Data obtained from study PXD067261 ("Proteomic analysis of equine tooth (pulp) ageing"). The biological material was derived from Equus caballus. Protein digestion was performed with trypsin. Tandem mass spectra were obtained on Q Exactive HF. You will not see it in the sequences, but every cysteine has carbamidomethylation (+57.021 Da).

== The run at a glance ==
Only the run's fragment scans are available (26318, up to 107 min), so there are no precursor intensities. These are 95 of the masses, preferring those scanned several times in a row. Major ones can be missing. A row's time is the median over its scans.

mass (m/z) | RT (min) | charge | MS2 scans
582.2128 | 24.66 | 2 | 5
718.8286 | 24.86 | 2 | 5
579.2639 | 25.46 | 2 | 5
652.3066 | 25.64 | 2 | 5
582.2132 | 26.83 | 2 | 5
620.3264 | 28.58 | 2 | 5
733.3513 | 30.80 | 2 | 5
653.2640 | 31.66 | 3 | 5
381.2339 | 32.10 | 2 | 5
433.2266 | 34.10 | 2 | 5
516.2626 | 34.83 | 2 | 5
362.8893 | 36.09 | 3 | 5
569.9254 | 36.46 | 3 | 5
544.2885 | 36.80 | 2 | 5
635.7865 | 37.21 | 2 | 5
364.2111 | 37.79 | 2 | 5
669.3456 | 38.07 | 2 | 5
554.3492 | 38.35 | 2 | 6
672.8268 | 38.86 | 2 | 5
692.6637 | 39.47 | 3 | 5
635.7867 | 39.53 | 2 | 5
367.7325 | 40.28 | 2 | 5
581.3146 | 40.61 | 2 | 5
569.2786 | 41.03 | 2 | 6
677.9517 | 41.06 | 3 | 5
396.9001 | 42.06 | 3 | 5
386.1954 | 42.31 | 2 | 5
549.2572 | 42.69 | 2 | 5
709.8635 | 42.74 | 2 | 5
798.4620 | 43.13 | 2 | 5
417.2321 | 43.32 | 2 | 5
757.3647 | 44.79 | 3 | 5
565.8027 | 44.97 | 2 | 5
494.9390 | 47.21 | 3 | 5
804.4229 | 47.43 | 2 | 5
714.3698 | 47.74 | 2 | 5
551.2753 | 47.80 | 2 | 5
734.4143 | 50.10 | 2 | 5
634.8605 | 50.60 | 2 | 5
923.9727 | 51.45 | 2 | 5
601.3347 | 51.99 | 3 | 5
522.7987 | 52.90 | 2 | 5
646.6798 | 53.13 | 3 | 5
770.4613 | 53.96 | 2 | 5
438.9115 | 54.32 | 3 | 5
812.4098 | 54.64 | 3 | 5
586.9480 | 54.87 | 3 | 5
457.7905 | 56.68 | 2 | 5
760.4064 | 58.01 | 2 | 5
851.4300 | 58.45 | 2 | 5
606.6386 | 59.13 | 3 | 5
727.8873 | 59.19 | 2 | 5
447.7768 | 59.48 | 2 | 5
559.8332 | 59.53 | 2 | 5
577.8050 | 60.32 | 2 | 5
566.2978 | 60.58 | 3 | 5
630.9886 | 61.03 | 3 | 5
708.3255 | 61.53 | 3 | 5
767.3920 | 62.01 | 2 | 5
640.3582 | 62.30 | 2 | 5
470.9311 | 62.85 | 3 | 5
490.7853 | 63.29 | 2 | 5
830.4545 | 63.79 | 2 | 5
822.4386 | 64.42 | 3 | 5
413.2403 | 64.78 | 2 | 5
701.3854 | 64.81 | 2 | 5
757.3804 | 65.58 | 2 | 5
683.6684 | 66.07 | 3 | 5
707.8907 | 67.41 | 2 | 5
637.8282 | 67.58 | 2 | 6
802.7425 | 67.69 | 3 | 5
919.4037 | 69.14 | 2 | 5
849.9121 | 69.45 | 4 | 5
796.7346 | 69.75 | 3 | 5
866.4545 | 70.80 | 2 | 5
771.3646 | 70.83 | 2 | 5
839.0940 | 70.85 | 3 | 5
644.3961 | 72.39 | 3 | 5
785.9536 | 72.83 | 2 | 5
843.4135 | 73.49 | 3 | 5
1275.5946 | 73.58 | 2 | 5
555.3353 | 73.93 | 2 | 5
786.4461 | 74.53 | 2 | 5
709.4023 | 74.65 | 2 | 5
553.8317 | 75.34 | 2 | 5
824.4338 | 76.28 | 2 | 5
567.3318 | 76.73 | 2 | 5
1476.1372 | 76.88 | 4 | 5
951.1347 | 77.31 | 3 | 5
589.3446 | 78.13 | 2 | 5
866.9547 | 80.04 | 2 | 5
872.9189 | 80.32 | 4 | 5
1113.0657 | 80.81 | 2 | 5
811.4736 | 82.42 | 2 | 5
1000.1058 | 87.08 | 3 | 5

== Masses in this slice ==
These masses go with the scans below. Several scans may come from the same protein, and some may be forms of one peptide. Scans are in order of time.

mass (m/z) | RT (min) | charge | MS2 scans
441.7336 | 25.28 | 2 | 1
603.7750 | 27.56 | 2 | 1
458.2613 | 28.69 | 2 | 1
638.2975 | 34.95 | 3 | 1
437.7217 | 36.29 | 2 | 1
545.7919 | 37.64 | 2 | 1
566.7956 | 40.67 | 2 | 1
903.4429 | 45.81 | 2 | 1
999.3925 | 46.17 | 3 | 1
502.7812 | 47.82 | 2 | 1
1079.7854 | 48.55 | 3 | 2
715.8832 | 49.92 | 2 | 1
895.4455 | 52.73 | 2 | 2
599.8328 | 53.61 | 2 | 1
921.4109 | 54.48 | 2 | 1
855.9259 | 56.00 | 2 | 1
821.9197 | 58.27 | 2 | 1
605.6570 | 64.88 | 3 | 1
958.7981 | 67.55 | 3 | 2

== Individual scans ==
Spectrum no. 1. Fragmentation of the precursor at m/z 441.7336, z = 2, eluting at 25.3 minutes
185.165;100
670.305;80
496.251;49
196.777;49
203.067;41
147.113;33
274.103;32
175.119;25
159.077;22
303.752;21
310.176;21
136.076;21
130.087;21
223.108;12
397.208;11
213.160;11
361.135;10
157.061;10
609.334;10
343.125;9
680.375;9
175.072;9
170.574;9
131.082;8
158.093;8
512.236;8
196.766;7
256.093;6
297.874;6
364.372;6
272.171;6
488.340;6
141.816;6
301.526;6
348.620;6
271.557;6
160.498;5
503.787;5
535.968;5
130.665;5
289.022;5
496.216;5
Interpretation: LVSADSYK
How sure: confident
Close rivals: n/a
Assignments: y1-NH3 130.087 | int SA-CO 131.082 | imm(Y) 136.076 | y1 147.113 | int SA 159.077 | int DS-CO 175.072 | a2 185.165 | int DS 203.067 | b2 213.160 | int SAD-H2O 256.093 | int SAD 274.103 | y2 310.176 | int SADS 361.135 | y3 397.208 | y4 512.236 | y6 670.305

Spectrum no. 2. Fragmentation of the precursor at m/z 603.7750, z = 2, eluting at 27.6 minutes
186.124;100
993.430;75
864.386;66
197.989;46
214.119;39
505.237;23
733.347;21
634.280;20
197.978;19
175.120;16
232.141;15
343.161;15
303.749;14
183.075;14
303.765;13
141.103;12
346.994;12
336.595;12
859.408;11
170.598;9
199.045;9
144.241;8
Interpretation: NVEMVEGSEGR
How sure: confident
Close rivals: n/a
Assignments: y1 175.120 | a2 186.124 | b2 214.119 | y2 232.141 | b3 343.161 | y5 505.237 | y6 634.280 | y7 733.347 | y8 864.386 | y9 993.430

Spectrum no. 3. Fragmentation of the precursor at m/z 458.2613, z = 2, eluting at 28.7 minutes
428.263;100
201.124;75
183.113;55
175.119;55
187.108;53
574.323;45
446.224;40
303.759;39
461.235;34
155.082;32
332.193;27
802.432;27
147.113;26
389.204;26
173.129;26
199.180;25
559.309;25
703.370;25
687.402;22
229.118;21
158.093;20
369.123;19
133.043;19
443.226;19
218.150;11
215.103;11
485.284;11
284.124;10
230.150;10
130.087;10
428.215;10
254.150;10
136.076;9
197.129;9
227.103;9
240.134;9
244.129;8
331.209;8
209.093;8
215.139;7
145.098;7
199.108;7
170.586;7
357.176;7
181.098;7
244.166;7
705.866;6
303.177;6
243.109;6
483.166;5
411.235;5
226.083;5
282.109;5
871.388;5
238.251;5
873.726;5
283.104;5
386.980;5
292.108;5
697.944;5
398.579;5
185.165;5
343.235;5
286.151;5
Interpretation: EVLIENAK
How sure: confident
Close rivals: n/a
Assignments: y1-NH3 130.087 | y1 147.113 | a2 201.124 | y2 218.150 | b2 229.118 | y3 332.193 | int IEN 357.176 | int IENA 428.215 | y4-H2O 443.226 | y4 461.235 | y5 574.323 | y6 687.402

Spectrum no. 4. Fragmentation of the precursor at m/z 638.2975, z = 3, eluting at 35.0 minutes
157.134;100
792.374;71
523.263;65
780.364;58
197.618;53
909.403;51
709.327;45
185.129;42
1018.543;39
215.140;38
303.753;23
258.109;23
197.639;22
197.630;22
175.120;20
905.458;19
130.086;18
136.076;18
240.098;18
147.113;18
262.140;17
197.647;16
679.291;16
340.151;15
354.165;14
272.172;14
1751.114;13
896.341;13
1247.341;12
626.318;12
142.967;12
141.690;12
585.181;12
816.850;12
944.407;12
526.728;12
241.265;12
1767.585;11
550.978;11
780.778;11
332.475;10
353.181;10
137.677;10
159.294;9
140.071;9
Interpretation: ALELDSSCKEAADGYQR
How sure: probable
Close rivals: n/a
Assignments: imm(Y) 136.076 | a2 157.134 | y1 175.120 | b2 185.129 | int AAD 258.109 | y4 523.263 | y6 709.327 | y7 780.364 | y8 909.403

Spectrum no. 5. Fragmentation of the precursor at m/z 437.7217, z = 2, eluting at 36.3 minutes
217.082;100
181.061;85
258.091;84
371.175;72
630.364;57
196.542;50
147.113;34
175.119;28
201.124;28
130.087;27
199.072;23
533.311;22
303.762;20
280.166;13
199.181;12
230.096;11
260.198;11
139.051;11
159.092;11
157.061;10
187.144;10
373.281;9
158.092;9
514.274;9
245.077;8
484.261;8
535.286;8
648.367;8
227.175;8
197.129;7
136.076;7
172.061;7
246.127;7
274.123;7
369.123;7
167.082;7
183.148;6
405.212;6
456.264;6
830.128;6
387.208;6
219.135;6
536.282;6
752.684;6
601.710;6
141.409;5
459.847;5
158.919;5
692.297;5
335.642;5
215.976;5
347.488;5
Interpretation: DEPCLLK
How sure: confident
Close rivals: n/a
Assignments: y1-NH3 130.087 | y1 147.113 | a2 217.082 | b2 245.077 | y2 260.198 | int PCL 371.175 | y3 373.281 | int CLL 387.208 | int PCLL 484.261 | y4 533.311 | y5 630.364

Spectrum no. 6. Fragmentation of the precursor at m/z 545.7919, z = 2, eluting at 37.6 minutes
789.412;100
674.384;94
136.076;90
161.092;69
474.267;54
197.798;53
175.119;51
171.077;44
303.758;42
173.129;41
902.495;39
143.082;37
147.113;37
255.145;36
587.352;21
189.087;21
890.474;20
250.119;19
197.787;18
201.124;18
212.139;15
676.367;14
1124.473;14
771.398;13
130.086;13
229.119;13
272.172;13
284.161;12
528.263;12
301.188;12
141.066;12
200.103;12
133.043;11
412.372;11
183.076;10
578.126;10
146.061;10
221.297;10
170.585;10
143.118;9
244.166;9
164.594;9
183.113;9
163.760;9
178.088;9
Interpretation: TSLDSLTTPR
How sure: confident
Close rivals: n/a
Assignments: a2 161.092 | b2-H2O 171.077 | int SL-CO 173.129 | y1 175.119 | int SL-H2O 183.113 | b2 189.087 | int SL 201.124 | int LD 229.119 | y2-NH3 255.145 | y2 272.172 | b3-H2O 284.161 | y4 474.267 | y5 587.352 | y6 674.384 | y7-H2O 771.398 | y7 789.412 | y8 902.495

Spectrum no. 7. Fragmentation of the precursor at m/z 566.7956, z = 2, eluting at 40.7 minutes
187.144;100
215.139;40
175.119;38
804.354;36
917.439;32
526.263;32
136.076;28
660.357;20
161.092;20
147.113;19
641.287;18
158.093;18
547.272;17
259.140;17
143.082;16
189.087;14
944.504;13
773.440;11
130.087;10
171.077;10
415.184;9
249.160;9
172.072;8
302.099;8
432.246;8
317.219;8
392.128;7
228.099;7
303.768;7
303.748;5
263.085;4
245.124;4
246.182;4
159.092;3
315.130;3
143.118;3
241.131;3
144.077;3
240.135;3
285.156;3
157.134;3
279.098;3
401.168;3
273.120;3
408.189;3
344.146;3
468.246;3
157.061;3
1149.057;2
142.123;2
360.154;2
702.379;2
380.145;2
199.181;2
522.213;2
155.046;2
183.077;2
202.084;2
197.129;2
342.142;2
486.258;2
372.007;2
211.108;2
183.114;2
Interpretation: STGNLLDDAVK
How sure: confident
Close rivals: n/a
Assignments: y1-NH3 130.087 | y1 147.113 | a2 161.092 | b2-H2O 171.077 | b2 189.087 | b3-H2O 228.099 | y2 246.182 | int TGN 273.120 | int GNL 285.156 | int DDA 302.099 | y3 317.219 | b4-H2O 342.142 | int LDD 344.146 | b4 360.154 | int DDAV 401.168 | int LDDA 415.184 | y4 432.246 | y5 547.272 | y6 660.357 | y7 773.440 | y9 944.504

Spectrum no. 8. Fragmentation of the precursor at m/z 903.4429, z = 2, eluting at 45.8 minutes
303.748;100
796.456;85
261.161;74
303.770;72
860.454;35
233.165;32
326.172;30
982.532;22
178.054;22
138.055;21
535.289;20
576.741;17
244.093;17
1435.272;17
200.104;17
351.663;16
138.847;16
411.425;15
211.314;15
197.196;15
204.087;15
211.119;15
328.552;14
Interpretation: IFAQDGEGQPIDIQM(ox)K
How sure: possible
Close rivals: n/a
Assignments: a2 233.165 | int GEG 244.093 | b2 261.161 | int PID 326.172 | y4 535.289 | y7-CH4SO 796.456 | y7 860.454

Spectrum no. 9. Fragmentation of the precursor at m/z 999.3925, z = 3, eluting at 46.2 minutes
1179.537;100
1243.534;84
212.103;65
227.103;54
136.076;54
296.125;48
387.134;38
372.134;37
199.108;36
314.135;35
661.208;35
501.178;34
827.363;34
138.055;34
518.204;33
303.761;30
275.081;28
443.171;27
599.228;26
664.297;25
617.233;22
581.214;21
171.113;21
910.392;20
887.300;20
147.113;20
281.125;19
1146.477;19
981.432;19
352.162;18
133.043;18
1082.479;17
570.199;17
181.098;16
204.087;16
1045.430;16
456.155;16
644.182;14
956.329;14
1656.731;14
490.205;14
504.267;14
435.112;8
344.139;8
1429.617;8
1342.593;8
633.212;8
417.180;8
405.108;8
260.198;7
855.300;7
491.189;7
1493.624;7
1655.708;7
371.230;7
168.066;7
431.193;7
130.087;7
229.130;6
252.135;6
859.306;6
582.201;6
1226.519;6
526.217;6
Interpretation: SSPNCAPECNCPESYPTAM(ox)YCDELK
How sure: probable
Close rivals: n/a
Assignments: y1-NH3 130.087 | imm(C(cam)) 133.043 | imm(Y) 136.076 | y1 147.113 | y2 260.198 | int PES-H2O 296.125 | int PES 314.135 | y3-H2O 371.230 | int PNC 372.134 | int PEC 387.134 | int CDE 405.108 | int PTAM(ox) 417.180 | int CNC 435.112 | int PNCA 443.171 | int PECN 501.178 | y4 504.267 | b6-H2O 599.228 | b6 617.233 | int PECNC 661.208 | y5 664.297 | y6 827.363 | y7-CH4SO 910.392 | y8-CH4SO 981.432 | y8 1045.430 | y9-CH4SO 1082.479 | y9 1146.477 | y10-CH4SO 1179.537 | y10-NH3 1226.519 | y10 1243.534 | y11-CH4SO 1342.593 | y12 1493.624

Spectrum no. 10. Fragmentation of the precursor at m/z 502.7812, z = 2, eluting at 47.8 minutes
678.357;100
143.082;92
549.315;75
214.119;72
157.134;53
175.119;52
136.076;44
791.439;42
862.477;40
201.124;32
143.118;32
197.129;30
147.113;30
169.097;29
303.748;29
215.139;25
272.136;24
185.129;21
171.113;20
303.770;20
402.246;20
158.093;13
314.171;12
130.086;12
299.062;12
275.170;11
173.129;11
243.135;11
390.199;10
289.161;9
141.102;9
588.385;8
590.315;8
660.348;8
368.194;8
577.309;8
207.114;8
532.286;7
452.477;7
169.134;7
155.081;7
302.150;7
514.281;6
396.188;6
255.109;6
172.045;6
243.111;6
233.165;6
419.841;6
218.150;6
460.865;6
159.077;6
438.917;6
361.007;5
Interpretation: AAALEFLNR
How sure: confident
Close rivals: n/a
Assignments: b2 143.082 | int AL-CO 157.134 | y1-NH3 158.093 | y1 175.119 | int AL 185.129 | b3 214.119 | int LE-CO 215.139 | int LE 243.135 | y2-NH3 272.136 | y2 289.161 | int ALE 314.171 | int LEF 390.199 | y3 402.246 | y4-NH3 532.286 | y4 549.315 | y5-H2O 660.348 | y5 678.357 | y6 791.439 | y7 862.477

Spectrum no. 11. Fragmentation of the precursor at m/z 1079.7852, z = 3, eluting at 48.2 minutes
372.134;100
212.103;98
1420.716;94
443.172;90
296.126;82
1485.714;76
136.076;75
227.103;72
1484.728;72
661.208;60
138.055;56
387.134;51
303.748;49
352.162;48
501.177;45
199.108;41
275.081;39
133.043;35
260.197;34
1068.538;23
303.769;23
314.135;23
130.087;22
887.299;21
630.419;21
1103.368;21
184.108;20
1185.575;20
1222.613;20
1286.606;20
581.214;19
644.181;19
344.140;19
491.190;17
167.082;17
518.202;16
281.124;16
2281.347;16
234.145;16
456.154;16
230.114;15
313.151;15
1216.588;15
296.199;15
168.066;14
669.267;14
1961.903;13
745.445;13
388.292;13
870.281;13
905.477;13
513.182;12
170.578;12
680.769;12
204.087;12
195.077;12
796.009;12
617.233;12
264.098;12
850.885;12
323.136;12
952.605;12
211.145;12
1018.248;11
Compared with scan 9, the neutral mass is about 241.18 Da heavier. Shared peaks include scan 9's b6 and y2. Shifted by that mass: scan 9's y1 to 388.292 (y3 here), y4 to 745.445 (y6 here), y5 to 905.477 (y7 here), y6 to 1068.538 (y8 here), y8 to 1286.606 (y10 here).
Interpretation: SSPNCAPECNCPESYPTAM(ox)YCDELKLK
How sure: probable
Close rivals: n/a
Assignments: y1-NH3 130.087 | imm(C(cam)) 133.043 | imm(Y) 136.076 | y2 260.197 | y3 388.292 | b6 617.233 | y5 630.419 | y6 745.445 | y7 905.477 | y8 1068.538 | y10-CH4SO 1222.613 | y10 1286.606 | y12-CH4SO 1420.716 | y12 1484.728

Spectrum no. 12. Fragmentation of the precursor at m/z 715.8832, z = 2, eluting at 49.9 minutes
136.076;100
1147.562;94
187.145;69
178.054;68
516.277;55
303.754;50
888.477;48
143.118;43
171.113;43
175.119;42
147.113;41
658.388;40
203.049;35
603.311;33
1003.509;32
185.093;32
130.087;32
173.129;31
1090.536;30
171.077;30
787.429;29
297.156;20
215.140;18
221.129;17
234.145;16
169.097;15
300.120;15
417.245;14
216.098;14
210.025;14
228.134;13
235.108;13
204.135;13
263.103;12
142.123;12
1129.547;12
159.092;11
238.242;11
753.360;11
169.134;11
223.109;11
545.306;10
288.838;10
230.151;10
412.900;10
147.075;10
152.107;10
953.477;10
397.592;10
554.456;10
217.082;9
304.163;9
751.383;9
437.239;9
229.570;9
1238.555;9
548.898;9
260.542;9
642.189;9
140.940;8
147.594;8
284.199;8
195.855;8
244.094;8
Interpretation: LGLGSDTELQIER
How sure: probable
Close rivals: n/a
Assignments: a2 143.118 | b2 171.113 | y1 175.119 | int GLG 228.134 | b3 284.199 | y2 304.163 | y3 417.245 | y4 545.306 | y5 658.388 | y6 787.429 | y7 888.477 | y8 1003.509 | y9 1090.536 | y10-H2O 1129.547 | y10 1147.562

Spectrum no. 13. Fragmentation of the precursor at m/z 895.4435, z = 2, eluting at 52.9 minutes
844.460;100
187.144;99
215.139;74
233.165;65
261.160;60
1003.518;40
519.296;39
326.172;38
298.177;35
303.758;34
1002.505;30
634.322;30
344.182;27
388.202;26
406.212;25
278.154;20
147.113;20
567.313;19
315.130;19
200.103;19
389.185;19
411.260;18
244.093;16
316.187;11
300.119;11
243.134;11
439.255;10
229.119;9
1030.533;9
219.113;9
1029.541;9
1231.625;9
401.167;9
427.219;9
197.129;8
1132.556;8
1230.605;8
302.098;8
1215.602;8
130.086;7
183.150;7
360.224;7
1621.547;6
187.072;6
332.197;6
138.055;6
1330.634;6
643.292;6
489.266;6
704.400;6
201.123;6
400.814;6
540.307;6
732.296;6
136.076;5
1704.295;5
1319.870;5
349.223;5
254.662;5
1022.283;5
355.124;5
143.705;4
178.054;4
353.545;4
Interpretation: IFAQDGEGQPIDIQMK
How sure: confident
Close rivals: n/a
Assignments: y1-NH3 130.086 | y1 147.113 | a2 233.165 | int GEG 244.093 | b2 261.160 | y2 278.154 | int DGE 302.098 | int AQD 315.130 | int PID 326.172 | b3 332.197 | y3-H2O 388.202 | y3-NH3 389.185 | y3 406.212 | int PIDI 439.255 | y4 519.296 | int PIDIQ 567.313 | y5 634.322 | y7 844.460 | y9 1029.541 | y11 1215.602 | y12 1330.634
Probable second peptide in the scan: TITLEVEPSDTIENVK [z=2] - b2 215.139 | b3 316.187 | y3 360.224 | y4 489.266 | y9 1002.505

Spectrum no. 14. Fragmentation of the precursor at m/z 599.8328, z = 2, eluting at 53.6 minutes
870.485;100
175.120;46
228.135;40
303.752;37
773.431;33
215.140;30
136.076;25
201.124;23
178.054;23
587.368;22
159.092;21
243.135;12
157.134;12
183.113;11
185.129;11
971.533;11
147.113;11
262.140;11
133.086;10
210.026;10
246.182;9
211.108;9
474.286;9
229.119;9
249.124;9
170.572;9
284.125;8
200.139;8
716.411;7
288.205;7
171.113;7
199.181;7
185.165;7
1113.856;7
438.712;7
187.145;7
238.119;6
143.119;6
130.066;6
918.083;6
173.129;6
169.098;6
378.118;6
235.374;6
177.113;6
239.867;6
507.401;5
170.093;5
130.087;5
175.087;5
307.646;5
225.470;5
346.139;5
Interpretation: LNTPGELWIR
How sure: confident
Close rivals: n/a
Assignments: imm(W) 159.092 | y1 175.120 | a2 200.139 | b2-NH3 211.108 | int EL-CO 215.140 | b2 228.135 | int EL 243.135 | int PGE 284.125 | y2 288.205 | y3 474.286 | y4 587.368 | y5 716.411 | y6 773.431 | y7 870.485 | y8 971.533

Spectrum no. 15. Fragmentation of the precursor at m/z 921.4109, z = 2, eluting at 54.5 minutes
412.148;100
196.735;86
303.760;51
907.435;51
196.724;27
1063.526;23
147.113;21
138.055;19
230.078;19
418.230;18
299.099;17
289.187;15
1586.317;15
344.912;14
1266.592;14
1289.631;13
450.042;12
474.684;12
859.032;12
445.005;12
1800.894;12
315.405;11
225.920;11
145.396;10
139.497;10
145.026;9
Interpretation: (ac)-ADNSFSDGVSSDSLEAAK
How sure: probable
Close rivals: n/a
Assignments: y1 147.113 | y3 289.187 | b4-H2O 412.148 | y4 418.230 | y9 907.435 | y11 1063.526

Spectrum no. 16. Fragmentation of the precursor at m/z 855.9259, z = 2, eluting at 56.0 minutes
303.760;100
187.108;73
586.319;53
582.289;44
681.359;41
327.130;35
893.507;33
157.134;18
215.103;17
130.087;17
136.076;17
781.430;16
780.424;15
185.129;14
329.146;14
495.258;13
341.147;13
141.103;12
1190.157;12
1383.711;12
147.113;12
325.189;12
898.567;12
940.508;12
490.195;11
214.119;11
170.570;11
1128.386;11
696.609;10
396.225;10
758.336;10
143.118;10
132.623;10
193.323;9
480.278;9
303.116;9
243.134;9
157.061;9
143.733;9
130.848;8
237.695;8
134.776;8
Interpretation: DVNPDNYLVVSANYK
How sure: confident
Close rivals: n/a
Assignments: y1-NH3 130.087 | imm(Y) 136.076 | y1 147.113 | a2 187.108 | b2 215.103 | int NPD 327.130 | b3 329.146 | int PDNY 490.195 | y4 495.258 | y5 582.289 | y6 681.359 | y7 780.424 | y8 893.507

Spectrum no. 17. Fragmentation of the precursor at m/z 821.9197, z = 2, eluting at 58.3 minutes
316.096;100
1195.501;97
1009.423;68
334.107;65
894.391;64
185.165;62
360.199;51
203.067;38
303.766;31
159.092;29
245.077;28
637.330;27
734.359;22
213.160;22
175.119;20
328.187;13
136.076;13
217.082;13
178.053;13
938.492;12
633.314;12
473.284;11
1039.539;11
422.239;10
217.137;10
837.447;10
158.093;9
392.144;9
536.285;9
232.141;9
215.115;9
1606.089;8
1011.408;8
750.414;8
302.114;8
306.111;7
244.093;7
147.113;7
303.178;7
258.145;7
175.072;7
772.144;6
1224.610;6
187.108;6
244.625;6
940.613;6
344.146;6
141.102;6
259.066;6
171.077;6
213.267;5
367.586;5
Interpretation: LVDEFTTSLTNFQK
How sure: confident
Close rivals: n/a
Assignments: y1 147.113 | a2 185.165 | b2 213.160 | y2-NH3 258.145 | b3 328.187 | y3 422.239 | y4 536.285 | y5 637.330 | y6 750.414 | y7 837.447 | y8 938.492 | y9 1039.539
Probable second peptide in the scan: DSMIWDCTCIGAGR [z=2] - y1 175.119 | b2 203.067 | y2 232.141 | y3 303.178 | b3 334.107 | y4 360.199 | y5 473.284 | y6 633.314 | y7 734.359 | y8 894.391 | y9 1009.423 | y10 1195.501

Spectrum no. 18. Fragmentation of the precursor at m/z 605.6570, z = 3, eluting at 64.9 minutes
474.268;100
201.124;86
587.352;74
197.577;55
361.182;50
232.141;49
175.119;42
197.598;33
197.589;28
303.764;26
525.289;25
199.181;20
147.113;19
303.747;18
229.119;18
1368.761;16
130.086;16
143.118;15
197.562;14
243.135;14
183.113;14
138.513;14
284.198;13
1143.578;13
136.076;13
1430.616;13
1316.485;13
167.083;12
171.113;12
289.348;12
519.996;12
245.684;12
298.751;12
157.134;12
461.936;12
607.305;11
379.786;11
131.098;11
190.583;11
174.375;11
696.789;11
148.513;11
Interpretation: IGIIGGTGLDDSEILEGR
How sure: probable
Close rivals: n/a
Assignments: a2 143.118 | b2 171.113 | y1 175.119 | y2 232.141 | b3 284.198 | y3 361.182 | y4 474.268 | y5 587.352

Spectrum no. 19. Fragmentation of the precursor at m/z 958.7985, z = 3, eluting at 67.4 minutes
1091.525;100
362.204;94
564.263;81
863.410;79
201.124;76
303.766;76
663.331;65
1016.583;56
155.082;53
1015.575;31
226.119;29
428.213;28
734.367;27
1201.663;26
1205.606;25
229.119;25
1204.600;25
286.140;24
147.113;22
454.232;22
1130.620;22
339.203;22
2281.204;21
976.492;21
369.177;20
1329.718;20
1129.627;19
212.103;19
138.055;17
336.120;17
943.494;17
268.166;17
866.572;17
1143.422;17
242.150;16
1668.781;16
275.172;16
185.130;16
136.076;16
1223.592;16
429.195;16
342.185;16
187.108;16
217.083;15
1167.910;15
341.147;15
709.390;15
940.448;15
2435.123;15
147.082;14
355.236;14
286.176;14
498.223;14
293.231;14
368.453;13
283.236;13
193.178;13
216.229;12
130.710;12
Interpretation: VGEAGLLSVDCSEAGPGALDLEAVSDSGAK
How sure: probable
Close rivals: n/a
Assignments: y1 147.113 | int GP 155.082 | int AL 185.130 | int SV 187.108 | y2-NH3 201.124 | int GPG 212.103 | int SE 217.083 | int AGP 226.119 | int LD 229.119 | int AGL 242.150 | y3 275.172 | b3 286.140 | int PGAL 339.203 | int AGLL 355.236 | y4 362.204 | int DLEA 429.195 | int PGALD 454.232 | y6 564.263 | y7 663.331 | b8-H2O 709.390 | y8 734.367 | y9 863.410 | y10 976.492 | y11 1091.525 | y12 1204.600 | y12 13C 1205.606

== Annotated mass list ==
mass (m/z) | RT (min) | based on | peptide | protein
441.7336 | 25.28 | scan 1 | LVSADSYK | CNP
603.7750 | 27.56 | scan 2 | NVEMVEGSEGR | HK1
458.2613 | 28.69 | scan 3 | EVLIENAK | S-methyl-5'-thioadenosine phosphorylase (A0A3Q2HNX5)
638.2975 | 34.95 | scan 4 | ALELDSSCKEAADGYQR | STIP1
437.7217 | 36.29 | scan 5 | DEPCLLK | FLNB
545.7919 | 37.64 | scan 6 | TSLDSLTTPR | LAMA4
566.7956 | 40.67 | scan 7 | STGNLLDDAVK | GAS2
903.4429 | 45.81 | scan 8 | IFAQDGEGQPIDIQM(ox)K (uncertain) | FLNB, if the peptide is right
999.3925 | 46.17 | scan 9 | SSPNCAPECNCPESYPTAM(ox)YCDELK | LUM
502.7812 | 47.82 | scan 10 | AAALEFLNR | STIP1
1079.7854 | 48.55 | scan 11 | SSPNCAPECNCPESYPTAM(ox)YCDELKLK | LUM
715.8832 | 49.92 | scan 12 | LGLGSDTELQIER | FKBP9
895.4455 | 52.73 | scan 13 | IFAQDGEGQPIDIQMK | FLNB
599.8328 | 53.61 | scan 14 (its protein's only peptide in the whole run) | LNTPGELWIR | ACSF2 (rests on one peptide)
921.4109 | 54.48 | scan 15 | (ac)-ADNSFSDGVSSDSLEAAK | NAP1L4
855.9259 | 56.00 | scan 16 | DVNPDNYLVVSANYK | GAS2
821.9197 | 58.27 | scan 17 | LVDEFTTSLTNFQK | STX7
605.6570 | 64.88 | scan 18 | IGIIGGTGLDDSEILEGR | S-methyl-5'-thioadenosine phosphorylase (A0A3Q2HNX5)
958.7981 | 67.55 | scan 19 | VGEAGLLSVDCSEAGPGALDLEAVSDSGAK | FLNB

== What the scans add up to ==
- Scans 3 and 18: 2 peptides of S-methyl-5'-thioadenosine phosphorylase (LOC100065392, A0A3Q2HNX5). These scans cover residues 83-100 and 221-228 of its 354 residues.
- Scans 4 and 10: 2 peptides of Stress-induced-phosphoprotein 1 (STIP1, F7E1X2). These scans cover residues 79-87 and 454-470 of its 543 residues.
- Scans 5, 13 and 19: 3 peptides of Filamin B (FLNB, A0A5F5PVA4). These scans cover residues 682-697, 1148-1177 and 1980-1986 of its 2633 residues. Scan 8 may belong here too.
- Scans 7 and 16: 2 peptides of Growth arrest specific 2 (GAS2, A0A3Q2H4D9). These scans cover residues 197-207 and 293-307 of its 313 residues.
- Scans 9 and 11: 2 peptides of Lumican (LUM, A0A9L0T021). These scans cover residues 49-75 of its 354 residues.